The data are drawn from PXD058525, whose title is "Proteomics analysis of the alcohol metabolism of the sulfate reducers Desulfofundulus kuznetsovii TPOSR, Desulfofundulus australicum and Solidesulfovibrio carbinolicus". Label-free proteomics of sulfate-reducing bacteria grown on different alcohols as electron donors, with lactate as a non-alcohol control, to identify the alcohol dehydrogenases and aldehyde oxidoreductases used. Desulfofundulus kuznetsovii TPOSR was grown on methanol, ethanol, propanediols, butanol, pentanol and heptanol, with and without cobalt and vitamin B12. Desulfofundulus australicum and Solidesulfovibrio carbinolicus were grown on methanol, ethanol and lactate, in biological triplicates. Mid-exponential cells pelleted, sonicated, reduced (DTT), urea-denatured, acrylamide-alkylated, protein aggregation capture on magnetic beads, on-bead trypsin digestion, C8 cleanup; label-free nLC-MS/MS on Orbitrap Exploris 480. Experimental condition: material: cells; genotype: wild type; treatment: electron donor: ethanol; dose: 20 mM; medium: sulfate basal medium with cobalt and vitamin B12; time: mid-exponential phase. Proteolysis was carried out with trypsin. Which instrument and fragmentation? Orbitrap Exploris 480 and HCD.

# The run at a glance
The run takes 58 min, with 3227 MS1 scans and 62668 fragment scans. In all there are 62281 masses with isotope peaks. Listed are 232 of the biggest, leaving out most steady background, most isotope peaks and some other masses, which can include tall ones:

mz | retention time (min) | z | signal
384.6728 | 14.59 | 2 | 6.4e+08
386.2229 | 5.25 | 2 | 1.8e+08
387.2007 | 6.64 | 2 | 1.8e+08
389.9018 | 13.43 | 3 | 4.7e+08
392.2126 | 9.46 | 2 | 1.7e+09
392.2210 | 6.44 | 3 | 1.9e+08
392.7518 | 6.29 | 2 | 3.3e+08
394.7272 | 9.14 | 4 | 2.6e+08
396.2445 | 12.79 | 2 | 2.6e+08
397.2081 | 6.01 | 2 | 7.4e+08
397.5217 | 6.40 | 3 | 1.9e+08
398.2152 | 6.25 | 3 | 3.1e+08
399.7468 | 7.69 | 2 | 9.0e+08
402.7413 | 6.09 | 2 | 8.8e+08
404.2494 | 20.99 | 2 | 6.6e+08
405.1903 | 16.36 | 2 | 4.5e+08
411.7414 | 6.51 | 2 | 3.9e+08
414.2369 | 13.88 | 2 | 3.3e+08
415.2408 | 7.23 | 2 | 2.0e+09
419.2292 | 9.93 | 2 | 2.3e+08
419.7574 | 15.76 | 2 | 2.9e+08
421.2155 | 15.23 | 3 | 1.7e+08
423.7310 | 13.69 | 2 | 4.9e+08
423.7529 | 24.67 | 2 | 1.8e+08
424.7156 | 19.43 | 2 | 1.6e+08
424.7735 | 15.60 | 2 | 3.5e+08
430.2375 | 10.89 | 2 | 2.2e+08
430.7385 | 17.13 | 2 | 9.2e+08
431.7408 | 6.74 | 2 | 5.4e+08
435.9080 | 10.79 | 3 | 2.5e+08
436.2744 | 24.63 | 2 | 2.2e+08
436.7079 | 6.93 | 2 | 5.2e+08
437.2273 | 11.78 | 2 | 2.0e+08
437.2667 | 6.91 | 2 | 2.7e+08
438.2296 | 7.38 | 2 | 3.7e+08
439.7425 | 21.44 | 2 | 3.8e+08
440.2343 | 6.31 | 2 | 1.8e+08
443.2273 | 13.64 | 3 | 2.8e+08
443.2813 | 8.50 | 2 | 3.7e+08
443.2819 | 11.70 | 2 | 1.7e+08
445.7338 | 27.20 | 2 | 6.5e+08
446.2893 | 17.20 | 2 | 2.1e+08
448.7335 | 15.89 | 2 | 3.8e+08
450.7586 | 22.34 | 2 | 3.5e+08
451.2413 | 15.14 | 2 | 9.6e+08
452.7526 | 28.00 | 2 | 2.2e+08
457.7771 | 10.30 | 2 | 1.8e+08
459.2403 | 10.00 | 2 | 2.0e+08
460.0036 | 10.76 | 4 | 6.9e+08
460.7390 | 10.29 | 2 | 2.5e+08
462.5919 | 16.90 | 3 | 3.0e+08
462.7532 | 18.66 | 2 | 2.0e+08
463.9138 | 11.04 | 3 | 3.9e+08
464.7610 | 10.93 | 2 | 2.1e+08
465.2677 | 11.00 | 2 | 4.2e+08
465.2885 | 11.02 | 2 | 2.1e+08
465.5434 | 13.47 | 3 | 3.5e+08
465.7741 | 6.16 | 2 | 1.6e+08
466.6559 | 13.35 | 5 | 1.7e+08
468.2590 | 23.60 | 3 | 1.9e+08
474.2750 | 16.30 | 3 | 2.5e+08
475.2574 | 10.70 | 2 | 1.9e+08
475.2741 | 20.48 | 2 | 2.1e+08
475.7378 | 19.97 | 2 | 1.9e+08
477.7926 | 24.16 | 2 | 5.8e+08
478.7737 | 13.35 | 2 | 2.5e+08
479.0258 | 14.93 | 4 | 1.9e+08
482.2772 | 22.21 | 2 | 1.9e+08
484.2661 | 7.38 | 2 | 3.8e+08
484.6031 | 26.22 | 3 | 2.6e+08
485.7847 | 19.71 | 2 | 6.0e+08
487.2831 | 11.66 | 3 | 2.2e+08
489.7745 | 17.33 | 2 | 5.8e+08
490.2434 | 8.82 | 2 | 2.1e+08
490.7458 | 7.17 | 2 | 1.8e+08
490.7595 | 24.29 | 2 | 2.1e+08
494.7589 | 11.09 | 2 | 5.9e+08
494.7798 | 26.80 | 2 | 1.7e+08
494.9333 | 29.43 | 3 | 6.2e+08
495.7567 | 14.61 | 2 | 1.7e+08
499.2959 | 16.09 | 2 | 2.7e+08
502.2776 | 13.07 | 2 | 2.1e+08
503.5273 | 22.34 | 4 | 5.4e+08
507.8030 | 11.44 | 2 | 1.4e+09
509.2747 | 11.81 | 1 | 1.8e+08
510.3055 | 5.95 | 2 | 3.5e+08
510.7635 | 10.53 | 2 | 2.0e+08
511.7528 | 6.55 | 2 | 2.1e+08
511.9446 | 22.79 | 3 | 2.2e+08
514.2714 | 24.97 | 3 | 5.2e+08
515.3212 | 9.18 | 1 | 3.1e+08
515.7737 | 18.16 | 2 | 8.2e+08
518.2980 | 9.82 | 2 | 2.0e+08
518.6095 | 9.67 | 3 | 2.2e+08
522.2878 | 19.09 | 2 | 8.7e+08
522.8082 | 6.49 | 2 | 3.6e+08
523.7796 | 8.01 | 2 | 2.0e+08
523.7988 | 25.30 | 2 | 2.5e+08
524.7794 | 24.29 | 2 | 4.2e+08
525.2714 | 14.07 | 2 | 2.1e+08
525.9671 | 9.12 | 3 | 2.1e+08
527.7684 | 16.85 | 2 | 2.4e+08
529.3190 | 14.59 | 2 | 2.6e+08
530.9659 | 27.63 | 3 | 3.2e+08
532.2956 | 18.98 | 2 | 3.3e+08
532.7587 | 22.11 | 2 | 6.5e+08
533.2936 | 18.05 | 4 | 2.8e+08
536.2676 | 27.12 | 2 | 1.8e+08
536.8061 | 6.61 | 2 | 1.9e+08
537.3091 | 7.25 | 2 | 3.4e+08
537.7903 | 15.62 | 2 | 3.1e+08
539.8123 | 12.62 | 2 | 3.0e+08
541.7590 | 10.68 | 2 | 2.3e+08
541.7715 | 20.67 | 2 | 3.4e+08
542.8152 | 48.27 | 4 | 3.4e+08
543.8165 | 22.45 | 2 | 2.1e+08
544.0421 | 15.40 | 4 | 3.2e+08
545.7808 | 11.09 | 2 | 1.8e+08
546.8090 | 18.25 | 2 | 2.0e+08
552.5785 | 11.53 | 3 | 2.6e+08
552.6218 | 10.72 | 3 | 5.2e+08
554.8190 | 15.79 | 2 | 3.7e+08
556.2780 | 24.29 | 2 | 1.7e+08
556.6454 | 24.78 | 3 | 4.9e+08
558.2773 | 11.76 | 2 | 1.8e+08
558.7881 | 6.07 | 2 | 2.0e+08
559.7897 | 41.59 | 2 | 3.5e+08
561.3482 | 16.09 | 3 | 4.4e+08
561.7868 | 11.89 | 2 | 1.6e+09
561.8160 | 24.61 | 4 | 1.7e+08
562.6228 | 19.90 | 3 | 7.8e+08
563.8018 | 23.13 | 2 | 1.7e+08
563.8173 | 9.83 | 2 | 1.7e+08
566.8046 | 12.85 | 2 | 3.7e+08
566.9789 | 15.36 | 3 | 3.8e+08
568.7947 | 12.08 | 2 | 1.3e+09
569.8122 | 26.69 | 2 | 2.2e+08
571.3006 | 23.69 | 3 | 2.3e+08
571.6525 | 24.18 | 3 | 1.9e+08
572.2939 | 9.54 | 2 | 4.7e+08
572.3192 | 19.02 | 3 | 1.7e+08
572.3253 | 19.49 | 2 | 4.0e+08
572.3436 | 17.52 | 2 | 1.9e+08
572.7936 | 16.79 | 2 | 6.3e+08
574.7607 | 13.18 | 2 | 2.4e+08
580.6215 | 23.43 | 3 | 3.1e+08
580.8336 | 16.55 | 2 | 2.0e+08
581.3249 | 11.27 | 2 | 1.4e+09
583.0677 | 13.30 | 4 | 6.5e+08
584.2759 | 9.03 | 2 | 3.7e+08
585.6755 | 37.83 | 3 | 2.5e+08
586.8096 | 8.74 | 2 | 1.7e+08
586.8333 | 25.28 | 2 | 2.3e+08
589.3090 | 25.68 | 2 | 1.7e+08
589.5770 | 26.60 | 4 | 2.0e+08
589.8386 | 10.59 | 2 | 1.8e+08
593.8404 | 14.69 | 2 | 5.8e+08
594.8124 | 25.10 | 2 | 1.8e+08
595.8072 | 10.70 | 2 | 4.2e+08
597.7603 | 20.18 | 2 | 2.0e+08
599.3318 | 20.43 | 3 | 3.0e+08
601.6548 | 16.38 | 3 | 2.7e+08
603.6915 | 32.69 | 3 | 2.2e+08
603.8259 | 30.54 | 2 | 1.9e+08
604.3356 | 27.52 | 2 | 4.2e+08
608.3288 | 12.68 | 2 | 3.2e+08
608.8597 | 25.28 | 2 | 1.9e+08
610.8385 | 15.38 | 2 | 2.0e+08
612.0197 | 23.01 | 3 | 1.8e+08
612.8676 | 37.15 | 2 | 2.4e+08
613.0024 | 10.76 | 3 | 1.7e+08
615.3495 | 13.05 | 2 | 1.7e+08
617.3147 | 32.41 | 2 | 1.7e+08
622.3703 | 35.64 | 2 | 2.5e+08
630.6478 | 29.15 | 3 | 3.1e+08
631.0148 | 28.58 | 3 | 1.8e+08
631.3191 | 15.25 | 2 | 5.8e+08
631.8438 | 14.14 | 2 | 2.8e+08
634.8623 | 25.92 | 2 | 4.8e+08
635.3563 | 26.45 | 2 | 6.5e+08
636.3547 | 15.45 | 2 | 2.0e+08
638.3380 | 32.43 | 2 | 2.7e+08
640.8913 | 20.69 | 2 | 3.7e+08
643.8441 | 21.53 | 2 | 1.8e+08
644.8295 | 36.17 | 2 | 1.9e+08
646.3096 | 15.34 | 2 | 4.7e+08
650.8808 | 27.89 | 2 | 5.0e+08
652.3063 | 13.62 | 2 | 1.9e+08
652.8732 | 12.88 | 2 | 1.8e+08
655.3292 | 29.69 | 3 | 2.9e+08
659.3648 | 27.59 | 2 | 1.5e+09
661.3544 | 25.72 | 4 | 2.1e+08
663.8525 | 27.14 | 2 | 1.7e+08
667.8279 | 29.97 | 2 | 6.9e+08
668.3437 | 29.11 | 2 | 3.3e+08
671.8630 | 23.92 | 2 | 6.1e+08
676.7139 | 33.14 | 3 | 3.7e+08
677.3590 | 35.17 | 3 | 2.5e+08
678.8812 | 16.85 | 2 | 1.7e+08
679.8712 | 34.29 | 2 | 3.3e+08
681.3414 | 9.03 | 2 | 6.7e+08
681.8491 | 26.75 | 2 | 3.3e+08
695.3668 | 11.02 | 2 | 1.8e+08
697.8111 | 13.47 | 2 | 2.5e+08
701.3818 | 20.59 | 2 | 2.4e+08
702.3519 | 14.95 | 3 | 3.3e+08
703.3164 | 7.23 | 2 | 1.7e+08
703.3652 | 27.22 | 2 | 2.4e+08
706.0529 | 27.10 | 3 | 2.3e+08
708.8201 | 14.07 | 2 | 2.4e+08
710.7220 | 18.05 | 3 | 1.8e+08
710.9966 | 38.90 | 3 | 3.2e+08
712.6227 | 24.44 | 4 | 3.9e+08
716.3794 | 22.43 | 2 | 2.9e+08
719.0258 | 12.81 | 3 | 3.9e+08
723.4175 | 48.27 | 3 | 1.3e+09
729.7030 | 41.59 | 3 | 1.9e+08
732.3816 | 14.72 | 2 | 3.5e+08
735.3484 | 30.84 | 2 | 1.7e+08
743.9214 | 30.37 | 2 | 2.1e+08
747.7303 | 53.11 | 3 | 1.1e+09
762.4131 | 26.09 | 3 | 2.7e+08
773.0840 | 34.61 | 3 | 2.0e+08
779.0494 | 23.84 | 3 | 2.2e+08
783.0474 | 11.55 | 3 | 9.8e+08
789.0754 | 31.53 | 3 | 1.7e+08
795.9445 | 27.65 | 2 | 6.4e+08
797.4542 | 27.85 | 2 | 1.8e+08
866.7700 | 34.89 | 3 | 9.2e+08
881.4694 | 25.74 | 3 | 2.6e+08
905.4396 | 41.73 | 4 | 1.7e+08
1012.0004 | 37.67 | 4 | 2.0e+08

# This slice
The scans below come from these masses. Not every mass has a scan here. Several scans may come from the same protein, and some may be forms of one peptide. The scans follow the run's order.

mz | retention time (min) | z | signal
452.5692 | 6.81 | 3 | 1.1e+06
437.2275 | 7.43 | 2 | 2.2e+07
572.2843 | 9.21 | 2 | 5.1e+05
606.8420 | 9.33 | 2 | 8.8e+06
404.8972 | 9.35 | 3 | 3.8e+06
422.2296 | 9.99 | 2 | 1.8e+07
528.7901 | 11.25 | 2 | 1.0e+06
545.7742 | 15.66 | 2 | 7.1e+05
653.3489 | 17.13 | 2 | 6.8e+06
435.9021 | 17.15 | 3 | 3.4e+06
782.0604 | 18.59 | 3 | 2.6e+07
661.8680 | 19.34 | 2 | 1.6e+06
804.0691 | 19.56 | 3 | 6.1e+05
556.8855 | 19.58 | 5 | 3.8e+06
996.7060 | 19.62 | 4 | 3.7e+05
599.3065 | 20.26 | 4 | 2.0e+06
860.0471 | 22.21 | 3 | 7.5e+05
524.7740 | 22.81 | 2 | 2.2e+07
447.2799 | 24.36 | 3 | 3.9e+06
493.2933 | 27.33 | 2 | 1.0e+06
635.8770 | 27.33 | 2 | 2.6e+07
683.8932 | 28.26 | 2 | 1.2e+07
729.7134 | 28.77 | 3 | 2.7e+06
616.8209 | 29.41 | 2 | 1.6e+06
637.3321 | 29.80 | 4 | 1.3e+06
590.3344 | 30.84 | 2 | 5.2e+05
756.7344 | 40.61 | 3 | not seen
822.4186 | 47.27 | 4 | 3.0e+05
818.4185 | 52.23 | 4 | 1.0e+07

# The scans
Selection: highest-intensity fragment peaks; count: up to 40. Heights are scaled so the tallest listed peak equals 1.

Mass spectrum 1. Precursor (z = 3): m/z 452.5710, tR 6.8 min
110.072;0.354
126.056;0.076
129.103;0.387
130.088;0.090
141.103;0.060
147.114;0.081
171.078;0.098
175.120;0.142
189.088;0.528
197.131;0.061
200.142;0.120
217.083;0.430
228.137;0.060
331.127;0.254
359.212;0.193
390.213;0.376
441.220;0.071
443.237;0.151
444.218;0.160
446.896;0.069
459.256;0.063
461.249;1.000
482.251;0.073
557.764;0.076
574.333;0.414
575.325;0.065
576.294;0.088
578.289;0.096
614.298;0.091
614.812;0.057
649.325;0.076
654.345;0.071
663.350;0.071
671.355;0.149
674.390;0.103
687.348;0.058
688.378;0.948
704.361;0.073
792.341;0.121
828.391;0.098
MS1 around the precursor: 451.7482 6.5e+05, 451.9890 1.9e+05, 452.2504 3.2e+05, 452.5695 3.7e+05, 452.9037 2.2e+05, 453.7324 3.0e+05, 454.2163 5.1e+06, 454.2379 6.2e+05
Fragment annotation: y1 +R 175.12, y5 576.29, y6 +Q 704.36, y10^2 557.76, y11^2 +I 614.30, b3-18^2 141.10, parent-17^3 446.90, Imm-H 110.07
Top hit: KIGTDHQMGNVR
Estimated probability: 0.80
Alternatives: nothing close
Likely co-fragmented peptide: SENLASQR [z=2] - b2 217.08, b3 331.13, y3 390.21, y4 461.25, y5 574.33, y6 688.38

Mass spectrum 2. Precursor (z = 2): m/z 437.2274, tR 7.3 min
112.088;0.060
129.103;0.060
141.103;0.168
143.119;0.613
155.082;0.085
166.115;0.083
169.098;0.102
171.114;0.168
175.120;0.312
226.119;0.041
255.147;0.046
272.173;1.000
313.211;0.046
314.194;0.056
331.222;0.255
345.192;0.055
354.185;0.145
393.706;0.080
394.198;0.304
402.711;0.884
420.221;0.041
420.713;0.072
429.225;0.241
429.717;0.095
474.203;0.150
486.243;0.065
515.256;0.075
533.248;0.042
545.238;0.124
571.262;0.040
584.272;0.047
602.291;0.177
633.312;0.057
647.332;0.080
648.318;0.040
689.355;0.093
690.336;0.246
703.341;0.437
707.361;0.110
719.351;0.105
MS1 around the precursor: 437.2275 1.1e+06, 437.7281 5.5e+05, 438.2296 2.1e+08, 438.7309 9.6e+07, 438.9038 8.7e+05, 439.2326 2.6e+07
Fragment annotation: y1 +R 175.12, y2 +P 272.17, y4 +QD 515.26, y5 +S 602.29, y6 +T 703.34, b2 +GI 171.11, y2-17 255.15, b6-18 584.27, a2 143.12, Imm-R-17 112.09
Top hit: GITSQDPR
Estimated probability: 0.90
Alternatives: nothing close

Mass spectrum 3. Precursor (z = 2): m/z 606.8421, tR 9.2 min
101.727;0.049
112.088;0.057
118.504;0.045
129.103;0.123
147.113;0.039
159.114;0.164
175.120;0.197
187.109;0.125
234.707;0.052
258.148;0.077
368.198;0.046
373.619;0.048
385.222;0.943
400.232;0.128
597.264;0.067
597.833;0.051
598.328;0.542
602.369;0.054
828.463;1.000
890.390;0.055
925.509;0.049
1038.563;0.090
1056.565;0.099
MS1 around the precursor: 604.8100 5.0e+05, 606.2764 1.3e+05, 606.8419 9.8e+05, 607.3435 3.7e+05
Fragment annotation: y1 +R 175.12, y5 602.37, y7 +PE 828.46, y9 +LD 1056.57, b3 +RLD 385.22, b9 1038.56, b3-17 368.20, parent-18^2 597.83, parent-17^2 598.33, int EK 258.15, Imm-R-17 112.09
Top hit: RLDPEKVAER
Estimated probability: 0.90
Alternatives: nothing close

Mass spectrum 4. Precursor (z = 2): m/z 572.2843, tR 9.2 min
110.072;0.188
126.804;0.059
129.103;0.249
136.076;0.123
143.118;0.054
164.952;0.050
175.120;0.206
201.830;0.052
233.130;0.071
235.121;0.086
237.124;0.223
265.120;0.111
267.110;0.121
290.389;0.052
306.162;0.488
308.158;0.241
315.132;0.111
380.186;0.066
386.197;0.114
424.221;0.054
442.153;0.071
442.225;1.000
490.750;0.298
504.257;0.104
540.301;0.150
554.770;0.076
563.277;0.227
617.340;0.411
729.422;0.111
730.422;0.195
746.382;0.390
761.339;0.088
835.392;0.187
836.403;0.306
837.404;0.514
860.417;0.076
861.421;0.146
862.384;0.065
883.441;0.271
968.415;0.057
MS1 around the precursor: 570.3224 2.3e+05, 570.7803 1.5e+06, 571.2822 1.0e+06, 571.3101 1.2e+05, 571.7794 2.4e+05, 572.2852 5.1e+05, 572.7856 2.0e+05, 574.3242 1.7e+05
Fragment annotation: y1 +R 175.12, y5 504.26, y6 +L 617.34, y7 +E 746.38, y8 +H 883.44, y8^2 442.23, y9^2 +P 490.75, a2 233.13, parent-18^2 563.28, int PH 235.12, int HE 267.11, Imm-H 110.07, Imm-Y 136.08
Top hit: YPHELSGGQR
Estimated probability: 0.99
Alternatives: nothing close

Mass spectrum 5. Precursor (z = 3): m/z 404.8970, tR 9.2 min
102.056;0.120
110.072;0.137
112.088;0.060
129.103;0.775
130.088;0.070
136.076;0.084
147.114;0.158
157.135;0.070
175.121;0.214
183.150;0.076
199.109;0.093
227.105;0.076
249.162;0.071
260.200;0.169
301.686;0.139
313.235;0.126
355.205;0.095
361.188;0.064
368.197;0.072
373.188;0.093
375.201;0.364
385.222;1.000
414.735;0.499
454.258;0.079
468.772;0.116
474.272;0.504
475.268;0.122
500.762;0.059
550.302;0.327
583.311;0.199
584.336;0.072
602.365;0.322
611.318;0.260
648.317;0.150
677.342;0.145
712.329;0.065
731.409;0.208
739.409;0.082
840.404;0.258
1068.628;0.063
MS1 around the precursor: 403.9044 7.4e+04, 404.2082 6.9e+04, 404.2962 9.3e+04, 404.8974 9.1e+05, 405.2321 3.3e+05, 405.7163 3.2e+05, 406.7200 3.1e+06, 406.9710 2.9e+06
Same neutral mass as scan 3, in a different charge state and at about the same time. The peaks in common include scan 3's b3, y1 and y5.
Fragment annotation: y1 +R 175.12, y3 +AE 375.20, y4 +V 474.27, y5 +K 602.37, y5^2 301.69, y6 +E 731.41, y7^2 +P 414.74, b3 +RLD 385.22, b5 +PE 611.32, b6 +K 739.41, b3-17 368.20, int PE-28 199.11, int PE 227.11, Imm-E 102.06, Imm-R-17 112.09
Top hit: RLDPEKVAER
Estimated probability: 0.99
Alternatives: nothing close

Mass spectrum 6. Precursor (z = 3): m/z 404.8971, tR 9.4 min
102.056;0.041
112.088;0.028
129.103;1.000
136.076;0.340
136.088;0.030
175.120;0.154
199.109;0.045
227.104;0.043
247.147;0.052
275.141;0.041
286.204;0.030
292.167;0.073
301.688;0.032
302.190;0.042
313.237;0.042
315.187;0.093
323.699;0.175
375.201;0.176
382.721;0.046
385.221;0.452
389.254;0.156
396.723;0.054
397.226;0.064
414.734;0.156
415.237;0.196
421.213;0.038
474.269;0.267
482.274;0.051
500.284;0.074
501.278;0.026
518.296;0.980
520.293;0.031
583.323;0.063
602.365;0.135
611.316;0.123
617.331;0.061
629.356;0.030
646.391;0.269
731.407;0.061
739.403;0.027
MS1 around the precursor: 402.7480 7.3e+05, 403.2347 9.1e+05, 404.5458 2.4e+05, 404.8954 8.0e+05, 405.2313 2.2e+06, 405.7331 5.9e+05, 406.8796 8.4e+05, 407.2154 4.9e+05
Same neutral mass as scan 3, in a different charge state and at about the same time. Shared peaks include scan 3's b3, y1 and y5.
Fragment annotation: y1 +R 175.12, y3 +AE 375.20, y4 +V 474.27, y5 +K 602.37, y5^2 301.69, y6 +E 731.41, y7^2 +P 414.73, b3 +RLD 385.22, b4 +P 482.27, b5 +E 611.32, a5 583.32, Imm-E 102.06, Imm-R-17 112.09
Top hit: RLDPEKVAER
Estimated probability: 0.99
Alternatives: nothing close

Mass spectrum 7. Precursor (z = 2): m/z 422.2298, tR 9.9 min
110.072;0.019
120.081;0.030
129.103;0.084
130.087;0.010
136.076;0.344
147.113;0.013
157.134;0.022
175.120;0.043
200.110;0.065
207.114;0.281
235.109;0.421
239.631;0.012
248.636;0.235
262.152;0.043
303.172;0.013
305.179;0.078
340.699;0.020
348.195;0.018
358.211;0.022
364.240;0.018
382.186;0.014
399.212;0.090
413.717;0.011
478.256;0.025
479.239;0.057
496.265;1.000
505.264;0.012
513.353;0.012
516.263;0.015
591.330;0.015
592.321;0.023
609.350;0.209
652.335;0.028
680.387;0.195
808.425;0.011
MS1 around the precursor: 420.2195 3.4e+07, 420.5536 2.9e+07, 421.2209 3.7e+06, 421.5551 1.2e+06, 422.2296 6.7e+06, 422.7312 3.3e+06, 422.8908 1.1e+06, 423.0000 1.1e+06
Fragment annotation: y1 +R 175.12, y2 +S 262.15, y3 +H 399.21, y4 +P 496.27, y4^2 248.64, y5 +L 609.35, y5^2 305.18, y6 +A 680.39, y6^2 340.70, b2 +YA 235.11, b3 +L 348.20, y3-17 382.19, y4-18 478.26, y4-17 479.24, y4-18^2 239.63, y5-17 592.32, a2 207.11, parent-17^2 413.72, Imm-H 110.07, Imm-Y 136.08
Top hit: YALPHSR
Estimated probability: 0.99
Alternatives: nothing close
Likely co-fragmented peptide: KMGAAGVFDKDK [z=3] - y1 147.11, y4 505.26, b6 516.26, y5 652.34, y7 808.43

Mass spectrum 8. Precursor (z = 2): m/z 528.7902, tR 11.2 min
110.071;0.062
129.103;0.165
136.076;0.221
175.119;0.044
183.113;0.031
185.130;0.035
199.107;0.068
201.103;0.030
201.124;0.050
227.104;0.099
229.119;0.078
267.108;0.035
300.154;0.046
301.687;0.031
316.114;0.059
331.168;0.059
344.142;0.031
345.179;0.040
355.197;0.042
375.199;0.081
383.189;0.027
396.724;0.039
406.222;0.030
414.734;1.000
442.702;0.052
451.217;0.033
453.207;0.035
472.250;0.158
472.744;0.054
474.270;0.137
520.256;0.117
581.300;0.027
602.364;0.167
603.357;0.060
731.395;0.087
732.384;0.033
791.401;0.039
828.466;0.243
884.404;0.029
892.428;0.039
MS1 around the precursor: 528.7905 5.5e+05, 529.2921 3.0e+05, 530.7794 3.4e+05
Relative to scan 5, this peptide measures about 156.10 Da lighter. The peaks in common include that scan's y1, y3, y4, y5, y5^2, y6 and y7^2. Shifted by that mass: scan 5's b3 to 229.12 (b2 here).
Fragment annotation: y1 +R 175.12, y3 +AE 375.20, y4 +V 474.27, y5 +K 602.36, y5^2 301.69, y6 +E 731.40, y7 +P 828.47, y7^2 414.73, y8^2 +D 472.25, b2 +LD 229.12, y7-17^2 406.22, a2 201.12, int PE-28 199.11, int PE 227.10, int VAE 300.15, int PEK 355.20
Top hit: LDPEKVAER
Estimated probability: 0.99
Alternatives: nothing close

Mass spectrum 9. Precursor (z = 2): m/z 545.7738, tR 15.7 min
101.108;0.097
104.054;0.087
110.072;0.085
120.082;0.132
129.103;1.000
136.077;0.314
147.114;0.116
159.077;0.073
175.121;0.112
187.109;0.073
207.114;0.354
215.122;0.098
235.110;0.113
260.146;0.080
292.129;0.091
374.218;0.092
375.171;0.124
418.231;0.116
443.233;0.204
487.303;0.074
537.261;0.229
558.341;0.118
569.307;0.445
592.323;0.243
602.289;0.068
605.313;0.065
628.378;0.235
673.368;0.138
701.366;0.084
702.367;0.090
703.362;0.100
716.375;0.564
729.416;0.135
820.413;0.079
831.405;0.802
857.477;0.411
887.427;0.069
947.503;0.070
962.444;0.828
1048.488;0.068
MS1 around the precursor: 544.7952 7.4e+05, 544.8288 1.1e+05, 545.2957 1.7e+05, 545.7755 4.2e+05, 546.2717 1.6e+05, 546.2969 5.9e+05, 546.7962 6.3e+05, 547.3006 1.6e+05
Fragment annotation: y2 +PA 187.11, y5 +PRE 569.31, y6 +F 716.38, y7 +D 831.41, y8 +M 962.44, b2 +KM 260.15, b3 +D 375.17, a1 101.11, parent-17^2 537.26, Imm-M 104.05, Imm-F 120.08
Top hit: KMDFPREPA
Estimated probability: 0.99
Alternatives: nothing close

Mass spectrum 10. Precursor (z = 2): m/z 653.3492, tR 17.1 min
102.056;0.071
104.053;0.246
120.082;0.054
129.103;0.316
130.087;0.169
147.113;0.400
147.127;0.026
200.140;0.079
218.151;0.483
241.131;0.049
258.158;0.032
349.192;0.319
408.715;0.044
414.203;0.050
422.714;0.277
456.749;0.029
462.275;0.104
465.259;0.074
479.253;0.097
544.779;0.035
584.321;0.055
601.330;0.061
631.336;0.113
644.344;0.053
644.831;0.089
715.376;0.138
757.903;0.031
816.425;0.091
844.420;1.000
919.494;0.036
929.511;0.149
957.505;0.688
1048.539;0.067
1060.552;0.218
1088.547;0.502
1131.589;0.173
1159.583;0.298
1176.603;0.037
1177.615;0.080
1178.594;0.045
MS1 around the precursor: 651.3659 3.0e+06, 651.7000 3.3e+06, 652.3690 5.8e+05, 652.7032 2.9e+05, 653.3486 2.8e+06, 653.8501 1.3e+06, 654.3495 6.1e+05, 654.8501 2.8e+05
Fragment annotation: y1 +K 147.11, y2 +A 218.15, y3 +M 349.19, y4 +I 462.28, y8 919.49, y9 +E 1048.54, b2 +TR 258.16, b5 +ETL 601.33, b6 +N 715.38, b7 +E 844.42, b7^2 422.71, b8 +I 957.51, b8^2 479.25, b9 +M 1088.55, b9^2 544.78, b10 +A 1159.58, y1-18 129.10, y1-17 130.09, y2-18 200.14, b2-17 241.13, b7-17^2 414.20, a7 816.43, a8 929.51, a9 1060.55, a10 1131.59, parent-18^2 644.34, parent-17^2 644.83, Imm-E 102.06, Imm-M 104.05
Top hit: TRETLNEIMAK
Estimated probability: 0.99
Alternatives: nothing close

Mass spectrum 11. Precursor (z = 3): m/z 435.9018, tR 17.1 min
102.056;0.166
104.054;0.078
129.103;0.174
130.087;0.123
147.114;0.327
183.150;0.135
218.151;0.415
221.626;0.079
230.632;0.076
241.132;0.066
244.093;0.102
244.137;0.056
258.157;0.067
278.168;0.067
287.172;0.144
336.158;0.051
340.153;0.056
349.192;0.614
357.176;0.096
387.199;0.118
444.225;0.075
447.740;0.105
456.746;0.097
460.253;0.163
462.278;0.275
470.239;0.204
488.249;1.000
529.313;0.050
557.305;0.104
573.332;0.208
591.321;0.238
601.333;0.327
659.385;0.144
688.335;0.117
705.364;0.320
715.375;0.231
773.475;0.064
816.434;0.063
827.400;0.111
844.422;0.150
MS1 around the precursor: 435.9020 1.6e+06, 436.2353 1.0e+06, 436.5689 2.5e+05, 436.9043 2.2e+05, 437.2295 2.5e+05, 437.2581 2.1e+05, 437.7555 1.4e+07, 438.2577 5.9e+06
Same neutral mass as scan 10, in a different charge state and at about the same time. The peaks in common include that scan's b2, b5, b6, b7, y1, y2, y3 and y4.
Fragment annotation: y1 +K 147.11, y2 +A 218.15, y3 +M 349.19, y4 +I 462.28, y5 +E 591.32, y6 +N 705.36, y8^2 +TL 460.25, b2 +TR 258.16, b3 +E 387.20, b4 +T 488.25, b5 +L 601.33, b6 +N 715.38, b7 +E 844.42, y1-18 129.10, y1-17 130.09, y6-17 688.34, b2-17 241.13, b4-18 470.24, b7-17 827.40, int NE 244.09, int LNE 357.18, Imm-E 102.06, Imm-M 104.05
Top hit: TRETLNEIMAK
Estimated probability: 0.99
Alternatives: nothing close

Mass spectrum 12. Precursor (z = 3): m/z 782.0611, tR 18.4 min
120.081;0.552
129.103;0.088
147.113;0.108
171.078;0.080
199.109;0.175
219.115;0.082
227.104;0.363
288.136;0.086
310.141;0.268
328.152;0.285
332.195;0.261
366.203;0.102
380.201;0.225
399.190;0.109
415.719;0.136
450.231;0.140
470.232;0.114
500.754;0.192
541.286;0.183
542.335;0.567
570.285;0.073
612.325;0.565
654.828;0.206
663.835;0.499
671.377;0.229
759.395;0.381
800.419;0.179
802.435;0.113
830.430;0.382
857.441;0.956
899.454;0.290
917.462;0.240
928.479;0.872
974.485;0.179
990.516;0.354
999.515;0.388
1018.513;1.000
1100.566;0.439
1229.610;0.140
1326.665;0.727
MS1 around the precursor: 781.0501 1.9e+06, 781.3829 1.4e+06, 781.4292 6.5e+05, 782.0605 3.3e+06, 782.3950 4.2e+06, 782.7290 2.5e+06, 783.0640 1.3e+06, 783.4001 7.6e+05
Fragment annotation: y1 +K 147.11, y3 +GQ 332.20, y5 +PI 542.34, y6 +E 671.38, y7 +E 800.42, y8 +G 857.44, y9 +A 928.48, y10 +A 999.52, y11 +T 1100.57, y12 +E 1229.61, y13 +P 1326.67, y13^2 663.84, b6 541.29, b7 +A 612.33, b8 +F 759.40, b8^2 380.20, b9 +A 830.43, b9^2 415.72, b10 +S 917.46, b11 +T 1018.51, y1-18 129.10, y13-18^2 654.83, b10-18 899.45, b10-18^2 450.23, b11-18^2 500.75, a9 802.44, a11 990.52, int TP 199.11, int AF 219.12, int PE 227.10, int TPE-18 310.14, int TPE 328.15, int PETA 399.19, Imm-F 120.08
Top hit: GRGQAAAFASTPETAAGEEPIGQK
Estimated probability: 0.99
Alternatives: nothing close

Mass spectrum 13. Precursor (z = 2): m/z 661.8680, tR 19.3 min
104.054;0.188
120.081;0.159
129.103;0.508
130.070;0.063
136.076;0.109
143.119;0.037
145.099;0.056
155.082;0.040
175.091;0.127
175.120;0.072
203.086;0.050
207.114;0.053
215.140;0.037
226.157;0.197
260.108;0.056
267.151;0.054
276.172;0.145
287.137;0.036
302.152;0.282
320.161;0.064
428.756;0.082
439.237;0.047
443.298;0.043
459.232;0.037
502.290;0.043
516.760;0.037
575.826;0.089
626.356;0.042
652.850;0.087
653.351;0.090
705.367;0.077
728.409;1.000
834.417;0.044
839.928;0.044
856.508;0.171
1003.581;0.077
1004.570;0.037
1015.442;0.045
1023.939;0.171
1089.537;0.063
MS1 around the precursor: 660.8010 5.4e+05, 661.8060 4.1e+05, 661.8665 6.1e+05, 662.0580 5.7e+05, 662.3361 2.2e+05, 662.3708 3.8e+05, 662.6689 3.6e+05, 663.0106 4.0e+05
Fragment annotation: y1 +R 175.12, y7 728.41, y8 +K 856.51, y8^2 428.76, y9 +F 1003.58, y9^2 502.29, y10^2 +F 575.83, y11^2 +T 626.36, b3 +ATF 320.16, b8^2 439.24, b2-18 155.08, b3-18 302.15, a2 145.10, parent-17^2 653.35, int KP 226.16, int FK 276.17, Imm-F 120.08
Top hit: ATFFKPQGASLR
Estimated probability: 0.99
Alternatives: nothing close

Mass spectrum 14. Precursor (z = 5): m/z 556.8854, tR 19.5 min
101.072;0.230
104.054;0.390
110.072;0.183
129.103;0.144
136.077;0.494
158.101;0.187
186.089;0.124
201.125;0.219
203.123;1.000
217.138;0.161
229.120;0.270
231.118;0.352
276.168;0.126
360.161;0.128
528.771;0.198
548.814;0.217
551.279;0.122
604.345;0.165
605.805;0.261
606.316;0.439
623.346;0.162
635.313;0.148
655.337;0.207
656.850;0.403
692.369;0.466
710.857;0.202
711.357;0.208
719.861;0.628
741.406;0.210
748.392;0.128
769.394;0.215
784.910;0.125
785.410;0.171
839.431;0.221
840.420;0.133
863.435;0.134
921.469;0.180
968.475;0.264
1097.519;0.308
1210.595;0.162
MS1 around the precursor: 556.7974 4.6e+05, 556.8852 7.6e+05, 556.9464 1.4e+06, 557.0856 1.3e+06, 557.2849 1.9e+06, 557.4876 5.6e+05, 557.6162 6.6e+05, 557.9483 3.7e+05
Fragment annotation: y2 +TR 276.17, y5 +AKE 604.35, y6 +H 741.41, y9^2 +IEI 548.81, y11^2 +TD 656.85, y12^2 +A 692.37, y14^2 +GQ 784.91, b9 921.47, b12^2 +YQG 635.31, y15-17^2 840.42, a2 217.14, Imm-Q 101.07, Imm-M 104.05, Imm-H 110.07, Imm-Y 136.08, y14^2 13C 785.41
Top hit: IMIHQPSGGYQGQATDIEIHAKETR
Estimated probability: 0.90
Alternatives: nothing close

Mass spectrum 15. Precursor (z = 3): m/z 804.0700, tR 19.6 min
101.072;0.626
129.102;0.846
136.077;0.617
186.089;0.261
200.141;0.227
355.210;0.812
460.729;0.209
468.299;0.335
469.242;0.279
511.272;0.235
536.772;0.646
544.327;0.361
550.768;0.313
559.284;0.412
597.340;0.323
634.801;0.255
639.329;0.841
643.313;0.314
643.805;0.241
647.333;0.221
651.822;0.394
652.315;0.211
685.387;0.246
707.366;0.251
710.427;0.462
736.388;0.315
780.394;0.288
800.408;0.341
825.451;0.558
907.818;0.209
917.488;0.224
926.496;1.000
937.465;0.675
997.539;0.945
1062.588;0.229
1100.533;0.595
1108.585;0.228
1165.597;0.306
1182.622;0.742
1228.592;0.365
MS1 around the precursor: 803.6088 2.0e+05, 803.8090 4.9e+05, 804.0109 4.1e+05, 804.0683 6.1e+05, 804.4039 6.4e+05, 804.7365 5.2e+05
Fragment annotation: y3 +HAK 355.21, y4 +I 468.30, y5 +E 597.34, y6 +I 710.43, y7 +D 825.45, y8 +T 926.50, y9 +A 997.54, y11 +GQ 1182.62, b4 511.27, b5 +Q 639.33, b6 +P 736.39, b9 +SGG 937.47, b9^2 469.24, b10 +Y 1100.53, b10^2 550.77, b11 +Q 1228.59, b12^2 +G 643.31, y1-18 129.10, y2-18 200.14, y10-17 1108.59, y11-17 1165.60, y12-17^2 647.33, b9-17^2 460.73, b12-17^2 634.80, int QG 186.09, Imm-Q 101.07, Imm-Y 136.08
Top hit: IM(+15.99)IHQPSGGYQGQATDIEIHAK
Estimated probability: 0.99
Alternatives: nothing close

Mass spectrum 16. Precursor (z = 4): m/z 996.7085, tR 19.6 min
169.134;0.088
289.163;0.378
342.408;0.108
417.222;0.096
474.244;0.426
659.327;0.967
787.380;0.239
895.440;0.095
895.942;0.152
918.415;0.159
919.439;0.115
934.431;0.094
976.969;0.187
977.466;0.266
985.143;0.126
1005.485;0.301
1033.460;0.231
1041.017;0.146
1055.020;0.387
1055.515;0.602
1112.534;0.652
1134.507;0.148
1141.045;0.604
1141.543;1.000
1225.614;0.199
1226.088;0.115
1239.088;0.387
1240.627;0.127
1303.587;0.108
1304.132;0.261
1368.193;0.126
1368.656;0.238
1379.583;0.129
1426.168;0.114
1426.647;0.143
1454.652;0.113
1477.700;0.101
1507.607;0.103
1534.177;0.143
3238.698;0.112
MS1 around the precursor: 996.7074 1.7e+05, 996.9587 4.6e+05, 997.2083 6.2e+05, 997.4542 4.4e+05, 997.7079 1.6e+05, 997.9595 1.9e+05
Fragment annotation: y3 +GGR 289.16, y4 +Q 417.22, y5 +G 474.24, y7 +GQ 659.33, y8 +Q 787.38, y9 +M 918.42, y10 +D 1033.46, y11 +T 1134.51, y14 +EED 1507.61, b18^2 895.44, b19^2 +Y 976.97, b20^2 +G 1005.49, b21^2 +V 1055.02, b22^2 +D 1112.53, b23^2 +G 1141.05, b25^2 +PV 1239.09, b18^2 13C 895.94, b19^2 13C 977.47, b21^2 13C 1055.52, b23^2 13C 1141.54
Top hit: LAGDGPRNPENERTGPAGYGVDGPVEEDTDMQGQGQGGR
Estimated probability: 0.90
Alternatives: nothing close

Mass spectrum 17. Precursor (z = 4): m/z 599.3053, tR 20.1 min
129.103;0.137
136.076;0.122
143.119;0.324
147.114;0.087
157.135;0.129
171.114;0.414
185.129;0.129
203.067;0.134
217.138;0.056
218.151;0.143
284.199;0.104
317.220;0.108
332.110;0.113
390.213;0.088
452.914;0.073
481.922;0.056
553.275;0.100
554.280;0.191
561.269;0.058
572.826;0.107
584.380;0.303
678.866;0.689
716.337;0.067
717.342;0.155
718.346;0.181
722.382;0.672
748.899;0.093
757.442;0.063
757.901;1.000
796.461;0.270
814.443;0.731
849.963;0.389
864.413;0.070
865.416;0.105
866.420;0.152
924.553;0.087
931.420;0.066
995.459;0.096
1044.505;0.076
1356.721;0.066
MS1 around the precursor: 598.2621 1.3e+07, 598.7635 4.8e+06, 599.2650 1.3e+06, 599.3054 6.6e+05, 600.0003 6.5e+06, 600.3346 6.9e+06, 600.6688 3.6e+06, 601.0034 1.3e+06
Fragment annotation: y1 +K 147.11, y2 +A 218.15, y1-18 129.10, a2 217.14, Imm-Y 136.08
Top hit: IMIHQPSGGYQGQATDIEIHAK
Estimated probability: 0.60
Alternatives: nothing close
Likely co-fragmented peptide: VAIASPDGYKPDPAVVAK [z=3] - b2 171.11, b3 284.20, y3 317.22, y6 584.38, y8 796.46, y9 924.55, y13 1356.72

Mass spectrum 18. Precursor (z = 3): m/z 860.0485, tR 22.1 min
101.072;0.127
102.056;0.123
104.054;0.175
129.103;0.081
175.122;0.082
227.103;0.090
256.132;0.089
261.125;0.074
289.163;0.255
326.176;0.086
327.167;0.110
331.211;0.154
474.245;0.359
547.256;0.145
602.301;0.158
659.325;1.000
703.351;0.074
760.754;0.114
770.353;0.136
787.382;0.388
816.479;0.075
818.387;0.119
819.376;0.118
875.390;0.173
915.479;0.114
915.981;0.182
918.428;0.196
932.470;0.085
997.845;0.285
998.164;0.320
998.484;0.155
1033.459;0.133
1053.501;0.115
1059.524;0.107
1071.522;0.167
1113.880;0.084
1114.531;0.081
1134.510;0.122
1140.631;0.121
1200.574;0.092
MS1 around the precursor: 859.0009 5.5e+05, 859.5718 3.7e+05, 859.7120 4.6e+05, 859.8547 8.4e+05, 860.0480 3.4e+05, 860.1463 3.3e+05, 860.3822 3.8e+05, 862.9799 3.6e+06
Relative to scan 16, the neutral mass is about 1405.68 Da lighter. The peaks in common include scan 16's y3, y5, y7, y8, y9, y10 and y11.
Fragment annotation: y1 +R 175.12, y3 +GG 289.16, y5 +GQ 474.25, y6 +Q 602.30, y7 +G 659.33, y8 +Q 787.38, y9 +M 918.43, y10 +D 1033.46, y11 +T 1134.51, b3 +TGP 256.13, b4 +A 327.17, b6 +GY 547.26, b8 +GV 703.35, b9 +D 818.39, b10 +G 875.39, b12 +PV 1071.52, b13 +E 1200.57, y8-17 770.35, b12-18 1053.50, int PVE 326.18, Imm-Q 101.07, Imm-E 102.06, Imm-M 104.05
Top hit: TGPAGYGVDGPVEEDTDMQGQGQGGR
Estimated probability: 0.99
Alternatives: nothing close

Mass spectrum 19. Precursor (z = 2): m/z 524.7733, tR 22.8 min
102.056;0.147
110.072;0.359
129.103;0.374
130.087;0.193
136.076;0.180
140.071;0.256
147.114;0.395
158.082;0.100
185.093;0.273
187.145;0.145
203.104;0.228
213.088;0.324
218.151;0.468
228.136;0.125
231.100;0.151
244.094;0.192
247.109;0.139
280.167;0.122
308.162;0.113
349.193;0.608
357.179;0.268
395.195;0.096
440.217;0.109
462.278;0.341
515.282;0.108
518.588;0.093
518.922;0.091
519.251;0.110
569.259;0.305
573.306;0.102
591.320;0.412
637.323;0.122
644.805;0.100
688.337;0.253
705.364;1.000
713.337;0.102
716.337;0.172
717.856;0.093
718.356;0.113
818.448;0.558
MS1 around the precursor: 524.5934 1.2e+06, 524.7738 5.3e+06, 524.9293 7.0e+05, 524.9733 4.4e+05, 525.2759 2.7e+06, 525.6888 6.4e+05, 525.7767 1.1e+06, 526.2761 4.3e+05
Compared with scan 11, the neutral mass is about 257.15 Da lighter. The peaks in common include that scan's y1, y2, y3, y4, y5 and y6. Shifted by that mass: scan 11's b4 to 231.10 (b2 here).
Fragment annotation: y1 +K 147.11, y2 +A 218.15, y3 +M 349.19, y4 +I 462.28, y5 +E 591.32, y6 +N 705.36, y7 +L 818.45, b2 +ET 231.10, y1-18 129.10, y1-17 130.09, y5-18 573.31, y6-17 688.34, b2-18 213.09, b4-18 440.22, b5-18 569.26, a1 102.06, a2 203.10, int LN 228.14, int NE 244.09, int LNE 357.18
Top hit: ETLNEIMAK
Estimated probability: 0.99
Alternatives: nothing close

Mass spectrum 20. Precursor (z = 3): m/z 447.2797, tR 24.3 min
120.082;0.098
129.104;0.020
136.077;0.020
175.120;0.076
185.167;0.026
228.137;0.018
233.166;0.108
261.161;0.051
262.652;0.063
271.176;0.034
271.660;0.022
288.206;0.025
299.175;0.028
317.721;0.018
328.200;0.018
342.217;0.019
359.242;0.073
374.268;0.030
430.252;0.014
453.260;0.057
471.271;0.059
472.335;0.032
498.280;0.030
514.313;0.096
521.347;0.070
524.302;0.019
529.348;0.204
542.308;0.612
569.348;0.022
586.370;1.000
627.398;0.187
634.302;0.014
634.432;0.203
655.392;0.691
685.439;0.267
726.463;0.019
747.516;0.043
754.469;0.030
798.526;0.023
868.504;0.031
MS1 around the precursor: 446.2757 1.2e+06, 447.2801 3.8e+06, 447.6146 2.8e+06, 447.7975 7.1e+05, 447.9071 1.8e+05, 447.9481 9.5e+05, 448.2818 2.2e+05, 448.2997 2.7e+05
Fragment annotation: y1 +R 175.12, y2 +L 288.21, y3 +A 359.24, y5 +GL 529.35, y6 +G 586.37, y7 +V 685.44, y8 +L 798.53, b5 471.27, b6 +A 542.31, b6^2 271.66, b7 +L 655.39, b7^2 328.20, b10 +VGG 868.50, y2-17 271.18, y3-17 342.22, y6-17 569.35, b5-18 453.26, b6-18 524.30, b6-18^2 262.65, a6 514.31, a7 627.40, int GGL 228.14, int GGLA 299.18
Top hit: RAAATALVGGLALR
Estimated probability: 0.99
Alternatives: nothing close

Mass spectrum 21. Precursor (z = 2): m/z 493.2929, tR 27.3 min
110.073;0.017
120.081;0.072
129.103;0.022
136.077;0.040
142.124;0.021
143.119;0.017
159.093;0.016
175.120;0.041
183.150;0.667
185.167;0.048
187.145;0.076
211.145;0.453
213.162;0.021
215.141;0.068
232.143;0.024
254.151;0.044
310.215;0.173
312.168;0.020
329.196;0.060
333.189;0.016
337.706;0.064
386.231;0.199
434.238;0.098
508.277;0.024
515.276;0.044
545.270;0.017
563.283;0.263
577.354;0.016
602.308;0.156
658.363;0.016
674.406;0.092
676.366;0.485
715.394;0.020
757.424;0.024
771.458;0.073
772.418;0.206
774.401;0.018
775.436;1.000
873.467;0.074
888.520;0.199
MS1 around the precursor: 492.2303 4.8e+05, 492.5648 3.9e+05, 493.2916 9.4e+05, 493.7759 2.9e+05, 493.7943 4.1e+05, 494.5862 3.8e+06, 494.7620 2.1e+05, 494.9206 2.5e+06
Fragment annotation: y1 +R 175.12, y2 +G 232.14, y3 +T 333.19, y4 +T 434.24, y5 +E 563.28, y6 +I 676.37, y7 +V 775.44, y8 +I 888.52, b2 +PI 211.15, b3 +V 310.22, y5-18 545.27, y7-18 757.42, a2 183.15, int IV-28 185.17, int IV 213.16
Top hit: PIVIETTGR
Estimated probability: 0.99
Alternatives: nothing close

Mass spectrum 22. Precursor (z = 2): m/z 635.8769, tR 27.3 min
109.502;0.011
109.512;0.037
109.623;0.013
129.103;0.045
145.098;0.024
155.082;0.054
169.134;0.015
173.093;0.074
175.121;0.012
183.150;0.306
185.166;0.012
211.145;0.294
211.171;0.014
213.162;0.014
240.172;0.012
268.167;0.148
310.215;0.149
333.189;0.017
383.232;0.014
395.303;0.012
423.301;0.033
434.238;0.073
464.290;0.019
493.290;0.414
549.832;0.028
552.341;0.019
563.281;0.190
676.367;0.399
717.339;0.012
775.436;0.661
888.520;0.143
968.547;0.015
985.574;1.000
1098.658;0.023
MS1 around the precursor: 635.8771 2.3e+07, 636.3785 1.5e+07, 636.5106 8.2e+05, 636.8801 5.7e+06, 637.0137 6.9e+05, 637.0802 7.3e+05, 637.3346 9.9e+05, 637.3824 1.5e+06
Compared with scan 21, the neutral mass is about 285.17 Da heavier. The two peak together, so the shorter may have broken off the longer in the ion source. Shared peaks include that scan's y1, y3, y4, y5, y6, y7 and y8.
Fragment annotation: y1 +R 175.12, y3 +TG 333.19, y4 +T 434.24, y5 +E 563.28, y6 +I 676.37, y7 +V 775.44, y8 +I 888.52, y9 +P 985.57, y9^2 493.29, y10 +I 1098.66, y10^2 549.83, b2 +AT 173.09, b4 +IP 383.23, y9-17 968.55, b2-18 155.08, b3-18 268.17, a2 145.10, int IP-28 183.15, int IV-28 185.17, int IP 211.15, int IV 213.16, int PIV 310.22, int IPIV 423.30, int PIVIE 552.34
Top hit: ATIPIVIETTGR
Estimated probability: 0.99
Alternatives: nothing close

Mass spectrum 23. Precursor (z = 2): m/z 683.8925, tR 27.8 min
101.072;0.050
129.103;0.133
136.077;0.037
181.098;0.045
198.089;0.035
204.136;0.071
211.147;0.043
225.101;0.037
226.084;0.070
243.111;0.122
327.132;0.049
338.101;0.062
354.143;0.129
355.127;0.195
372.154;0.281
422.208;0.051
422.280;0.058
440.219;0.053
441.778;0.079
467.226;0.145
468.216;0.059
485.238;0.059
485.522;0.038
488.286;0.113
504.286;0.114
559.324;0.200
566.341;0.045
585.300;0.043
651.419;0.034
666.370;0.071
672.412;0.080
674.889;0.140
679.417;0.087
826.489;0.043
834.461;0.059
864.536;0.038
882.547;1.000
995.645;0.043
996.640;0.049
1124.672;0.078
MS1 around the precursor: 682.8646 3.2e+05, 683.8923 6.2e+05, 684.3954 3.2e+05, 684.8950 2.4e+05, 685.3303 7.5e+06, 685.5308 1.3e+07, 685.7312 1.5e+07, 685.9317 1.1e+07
Fragment annotation: y2 +GK 204.14, y6 488.29, y7 +A 559.32, y8 +I 672.41, y10 +PL 882.55, y10^2 441.78, y12 +EI 1124.67, b2 +QN 243.11, b3 +E 372.15, b4 +I 485.24, y1-18 129.10, b2-18 225.10, b2-17 226.08, b3-18 354.14, b3-17 355.13, b4-18 467.23, b4-17 468.22, a1 101.07, parent-18^2 674.89, int IP 211.15
Top hit: QNEIPLIAGGGIGK
Estimated probability: 0.99
Alternatives: nothing close

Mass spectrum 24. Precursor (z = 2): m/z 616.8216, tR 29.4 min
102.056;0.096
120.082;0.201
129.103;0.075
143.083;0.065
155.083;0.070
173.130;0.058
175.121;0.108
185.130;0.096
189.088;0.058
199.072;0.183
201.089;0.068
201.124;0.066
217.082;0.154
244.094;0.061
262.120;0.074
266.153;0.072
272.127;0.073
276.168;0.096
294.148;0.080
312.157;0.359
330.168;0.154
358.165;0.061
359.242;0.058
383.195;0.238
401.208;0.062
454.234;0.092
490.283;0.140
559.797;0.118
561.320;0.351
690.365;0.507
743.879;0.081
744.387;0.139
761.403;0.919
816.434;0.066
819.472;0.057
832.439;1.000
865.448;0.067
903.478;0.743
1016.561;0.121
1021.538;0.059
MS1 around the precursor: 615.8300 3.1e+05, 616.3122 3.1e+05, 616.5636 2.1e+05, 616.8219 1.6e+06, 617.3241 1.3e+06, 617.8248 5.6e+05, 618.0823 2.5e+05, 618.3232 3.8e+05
Fragment annotation: y1 +R 175.12, y3 +LA 359.24, y4 +M 490.28, y5 +A 561.32, y6 +E 690.37, y7 +A 761.40, y8 +A 832.44, y9 +A 903.48, y10 +L 1016.56, b2 +ES 217.08, b3 +L 330.17, b4 +A 401.21, b2-18 199.07, b3-18 312.16, b4-18 383.20, b5-18 454.23, a1 102.06, a2 189.09, int AA 143.08, int SL-28 173.13, int LA 185.13, int AE 201.09, int SL 201.12, int AAE 272.13
Top hit: ESLAAAEAMLAR
Estimated probability: 0.99
Alternatives: nothing close

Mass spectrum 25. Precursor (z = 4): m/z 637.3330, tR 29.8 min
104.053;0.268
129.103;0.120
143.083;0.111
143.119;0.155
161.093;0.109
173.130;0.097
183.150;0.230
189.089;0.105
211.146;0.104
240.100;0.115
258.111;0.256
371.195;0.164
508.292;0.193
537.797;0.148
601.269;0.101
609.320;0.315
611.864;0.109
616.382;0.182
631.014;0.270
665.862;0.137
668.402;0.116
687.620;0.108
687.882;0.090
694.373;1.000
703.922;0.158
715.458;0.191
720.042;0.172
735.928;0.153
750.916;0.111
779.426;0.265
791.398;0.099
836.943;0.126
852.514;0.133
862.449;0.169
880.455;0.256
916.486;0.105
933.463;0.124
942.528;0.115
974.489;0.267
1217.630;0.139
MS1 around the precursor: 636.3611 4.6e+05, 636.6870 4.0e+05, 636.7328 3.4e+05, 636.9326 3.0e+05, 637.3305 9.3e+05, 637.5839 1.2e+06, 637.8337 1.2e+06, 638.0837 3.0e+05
Fragment annotation: y5 616.38, y6 +V 715.46, y7 +H 852.51, y8^2 +Y 508.29, y10 +SD 1217.63, y10^2 609.32, y11^2 +I 665.86, y12^2 +G 694.37, y13^2 +L 750.92, y14^2 +G 779.43, y15^2 +D 836.94, y16^2 +S 880.46, y18^2 +GM 974.49, y20^3 +PI 720.04, b2 +ST 189.09, y1-18 129.10, b3-18 258.11, b4-18 371.20, a2 161.09, int LP-28 183.15, int LP 211.15, int PIGMSD 601.27, Imm-M 104.05
Top hit: STSLPIGMSDGLGISDYHVAERLK
Estimated probability: 0.99
Alternatives: nothing close

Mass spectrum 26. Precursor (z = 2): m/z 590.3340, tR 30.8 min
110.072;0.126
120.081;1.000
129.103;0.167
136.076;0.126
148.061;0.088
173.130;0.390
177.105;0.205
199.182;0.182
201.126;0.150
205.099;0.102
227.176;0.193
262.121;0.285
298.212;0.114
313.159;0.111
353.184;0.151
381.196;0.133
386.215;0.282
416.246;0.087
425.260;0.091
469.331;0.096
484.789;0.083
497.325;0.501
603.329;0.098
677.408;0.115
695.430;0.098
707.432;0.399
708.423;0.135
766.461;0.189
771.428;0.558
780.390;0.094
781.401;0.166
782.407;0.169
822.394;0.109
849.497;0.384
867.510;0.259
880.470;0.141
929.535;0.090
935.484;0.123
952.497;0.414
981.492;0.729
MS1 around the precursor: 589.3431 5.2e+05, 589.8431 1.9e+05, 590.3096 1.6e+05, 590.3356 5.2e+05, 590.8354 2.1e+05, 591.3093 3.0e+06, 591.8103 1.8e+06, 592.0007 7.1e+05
Fragment annotation: y2 +FF 313.16, y7 782.41, b5 497.33, b7 +PT 695.43, b8 +A 766.46, b9 +T 867.51, b7-18 677.41, b9-18 849.50, b9-18^2 425.26, a5 469.33, Imm-F 120.08
Top hit: RVAAVPTATFF
Estimated probability: 0.99
Alternatives: nothing close

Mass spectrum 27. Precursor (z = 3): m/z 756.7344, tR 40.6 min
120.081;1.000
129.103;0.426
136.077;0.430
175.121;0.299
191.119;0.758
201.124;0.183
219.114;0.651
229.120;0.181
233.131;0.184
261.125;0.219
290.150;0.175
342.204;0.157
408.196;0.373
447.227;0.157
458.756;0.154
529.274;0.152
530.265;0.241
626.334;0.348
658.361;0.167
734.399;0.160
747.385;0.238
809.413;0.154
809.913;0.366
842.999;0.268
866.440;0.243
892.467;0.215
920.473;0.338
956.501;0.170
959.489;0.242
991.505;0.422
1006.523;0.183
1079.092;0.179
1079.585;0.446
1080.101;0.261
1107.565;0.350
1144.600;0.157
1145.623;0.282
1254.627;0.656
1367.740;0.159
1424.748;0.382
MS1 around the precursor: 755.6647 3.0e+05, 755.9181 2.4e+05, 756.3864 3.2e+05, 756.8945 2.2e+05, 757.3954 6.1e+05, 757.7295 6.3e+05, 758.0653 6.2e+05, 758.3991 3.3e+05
Fragment annotation: no ion series assigned
Top hit: no peptide assigned

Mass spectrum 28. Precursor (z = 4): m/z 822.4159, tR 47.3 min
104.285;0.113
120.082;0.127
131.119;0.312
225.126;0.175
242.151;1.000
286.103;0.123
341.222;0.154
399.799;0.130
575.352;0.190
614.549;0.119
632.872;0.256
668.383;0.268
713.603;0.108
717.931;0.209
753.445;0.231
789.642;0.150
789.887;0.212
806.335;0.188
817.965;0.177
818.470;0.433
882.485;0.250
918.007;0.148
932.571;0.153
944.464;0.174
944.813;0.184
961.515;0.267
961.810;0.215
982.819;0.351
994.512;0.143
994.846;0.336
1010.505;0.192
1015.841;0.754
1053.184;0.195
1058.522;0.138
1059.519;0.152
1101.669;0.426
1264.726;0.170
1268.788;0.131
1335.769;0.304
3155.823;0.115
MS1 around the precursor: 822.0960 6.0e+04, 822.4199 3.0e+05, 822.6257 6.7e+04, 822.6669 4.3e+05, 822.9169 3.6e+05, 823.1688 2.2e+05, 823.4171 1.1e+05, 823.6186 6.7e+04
Fragment annotation: y5 575.35, y7 +DK 818.47, y10 +GLI 1101.67, y11 +Y 1264.73, y11^2 632.87, y12 +A 1335.77, y12^2 668.38, y13^2 +V 717.93, y14^2 +A 753.45, y15^2 +E 817.97, y16^2 +E 882.49, y17^2 +A 918.01, y18^2 +S 961.52, y25^3 944.46, y26^3 +D 982.82, y27^3 +V 1015.84, y28^3 +Q 1058.52, b2 +IQ 242.15, b3 +V 341.22, b2-17 225.13, Imm-F 120.08
Top hit: IQVDTERDNFM(+15.99)SAEEAVAYGLIDKVLTSR
Estimated probability: 0.99
Alternatives: nothing close

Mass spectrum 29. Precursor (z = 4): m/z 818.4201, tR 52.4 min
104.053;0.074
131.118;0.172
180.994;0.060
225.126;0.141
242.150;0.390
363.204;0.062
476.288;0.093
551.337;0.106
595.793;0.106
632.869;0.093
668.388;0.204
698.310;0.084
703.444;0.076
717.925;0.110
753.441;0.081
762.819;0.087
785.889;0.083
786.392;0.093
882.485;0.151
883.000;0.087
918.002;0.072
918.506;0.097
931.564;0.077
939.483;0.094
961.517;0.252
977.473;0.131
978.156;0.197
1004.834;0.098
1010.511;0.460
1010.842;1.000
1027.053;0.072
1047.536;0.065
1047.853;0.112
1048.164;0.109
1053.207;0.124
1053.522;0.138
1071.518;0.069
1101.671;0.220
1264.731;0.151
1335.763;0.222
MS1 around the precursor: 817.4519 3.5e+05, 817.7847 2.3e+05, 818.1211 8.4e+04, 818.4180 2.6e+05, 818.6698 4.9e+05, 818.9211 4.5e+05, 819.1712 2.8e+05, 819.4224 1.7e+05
Relative to scan 28, the neutral mass is about 15.98 Da lighter. The peaks in common include that scan's y11^2, y12, y12^2, y13^2, y14^2, y16^2, y17^2 and y18^2. Shifted by that mass, divided by the ion's charge: that scan's y26^3 to 977.47, y27^3 to 1010.51, y28^3 to 1053.21.
Fragment annotation: y3 +TSR 363.20, y4 +L 476.29, y6 +KV 703.44, y8 +ID 931.56, y10 +GL 1101.67, y10^2 551.34, y11 +Y 1264.73, y11^2 632.87, y12 +A 1335.76, y12^2 668.39, y13^2 +V 717.93, y14^2 +A 753.44, y16^2 +EE 882.49, y17^2 +A 918.00, y18^2 +S 961.52, y19^2 +M 1027.05, y26^3 977.47, y27^3 +V 1010.51, y28^3 +Q 1053.21, b2 +IQ 242.15, b9 1071.52, b2-17 225.13, Imm-M 104.05, y17^2 13C 918.51, y27^3 13C 1010.84
Top hit: IQVDTERDNFMSAEEAVAYGLIDKVLTSR
Estimated probability: 0.99
Alternatives: nothing close

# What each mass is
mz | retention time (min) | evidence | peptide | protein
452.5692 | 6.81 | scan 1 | KIGTDHQMGNVR (uncertain) | CobW/HypB/UreG nucleotide-binding domain-containing protein (A0A4P6HHY1), if the peptide is right
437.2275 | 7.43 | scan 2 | GITSQDPR | glutamate synthase (NADPH) (A0A4P6HRP5)
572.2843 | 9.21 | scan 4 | YPHELSGGQR | Methionine ABC transporter ATP-binding protein (A0A4P6I5C5)
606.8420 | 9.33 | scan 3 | RLDPEKVAER | glutamate synthase (NADPH) (A0A4P6HRP5)
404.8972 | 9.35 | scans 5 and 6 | RLDPEKVAER | glutamate synthase (NADPH) (A0A4P6HRP5)
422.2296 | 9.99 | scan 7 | YALPHSR | clpP
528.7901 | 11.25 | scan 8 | LDPEKVAER | glutamate synthase (NADPH) (A0A4P6HRP5)
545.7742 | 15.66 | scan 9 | KMDFPREPA | CobW/HypB/UreG nucleotide-binding domain-containing protein (A0A4P6HHY1)
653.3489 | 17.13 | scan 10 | TRETLNEIMAK | clpP
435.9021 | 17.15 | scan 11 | TRETLNEIMAK | clpP
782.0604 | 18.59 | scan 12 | GRGQAAAFASTPETAAGEEPIGQK | UPF0251 protein C3Y92_03360 (A0A4P6HGU3)
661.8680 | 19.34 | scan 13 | ATFFKPQGASLR | UPF0251 protein C3Y92_03360 (A0A4P6HGU3)
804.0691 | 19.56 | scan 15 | IM(+15.99)IHQPSGGYQGQATDIEIHAK | clpP
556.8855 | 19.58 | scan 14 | IMIHQPSGGYQGQATDIEIHAKETR | clpP
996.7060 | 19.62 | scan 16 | LAGDGPRNPENERTGPAGYGVDGPVEEDTDMQGQGQGGR | UPF0251 protein C3Y92_03360 (A0A4P6HGU3)
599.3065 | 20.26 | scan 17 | IMIHQPSGGYQGQATDIEIHAK (uncertain) | clpP, if the peptide is right
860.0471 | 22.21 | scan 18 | TGPAGYGVDGPVEEDTDMQGQGQGGR | UPF0251 protein C3Y92_03360 (A0A4P6HGU3)
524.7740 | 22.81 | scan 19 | ETLNEIMAK | clpP
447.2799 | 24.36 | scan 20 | RAAATALVGGLALR | UPF0251 protein C3Y92_03360 (A0A4P6HGU3)
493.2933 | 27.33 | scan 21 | PIVIETTGR | clpP
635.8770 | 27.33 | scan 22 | ATIPIVIETTGR | clpP
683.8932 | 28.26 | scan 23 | QNEIPLIAGGGIGK | glutamate synthase (NADPH) (A0A4P6HRP5)
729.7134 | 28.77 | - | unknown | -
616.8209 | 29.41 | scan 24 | ESLAAAEAMLAR | Methionine ABC transporter ATP-binding protein (A0A4P6I5C5)
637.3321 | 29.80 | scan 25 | STSLPIGMSDGLGISDYHVAERLK | glutamate synthase (NADPH) (A0A4P6HRP5)
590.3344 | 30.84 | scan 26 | RVAAVPTATFF | UPF0251 protein C3Y92_03360 (A0A4P6HGU3)
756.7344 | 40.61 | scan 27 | unknown | -
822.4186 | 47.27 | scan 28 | IQVDTERDNFM(+15.99)SAEEAVAYGLIDKVLTSR | clpP
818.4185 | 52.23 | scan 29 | IQVDTERDNFMSAEEAVAYGLIDKVLTSR | clpP

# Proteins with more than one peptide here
- Scans 2, 3, 5, 6, 8, 23 and 25: 5 peptides of glutamate synthase (NADPH) (C3Y92_19825, A0A4P6HRP5, Solidesulfovibrio carbinolicus). These scans cover residues 410-423, 474-481, 485-494 and 516-539 of its 544 residues.
- Scans 4 and 24: 2 peptides of Methionine ABC transporter ATP-binding protein (C3Y92_19305, A0A4P6I5C5, Solidesulfovibrio carbinolicus). These scans cover residues 128-139 and 152-161 of its 322 residues.
- Scans 7, 10, 11, 14, 15, 19, 21, 22, 28 and 29: 8 peptides of ATP-dependent Clp protease proteolytic subunit (clpP, A0A4P6HPQ5, Solidesulfovibrio carbinolicus). These scans cover residues 2-13, 113-144, 146-156 and 165-193 of its 202 residues. Scan 17 may belong here too.
- Scans 12, 13, 16, 18, 20 and 26: 6 peptides of UPF0251 protein C3Y92_03360 (C3Y92_03360, A0A4P6HGU3, Solidesulfovibrio carbinolicus). These scans cover residues 9-27, 75-88, 96-134 and 186-209 of its 236 residues.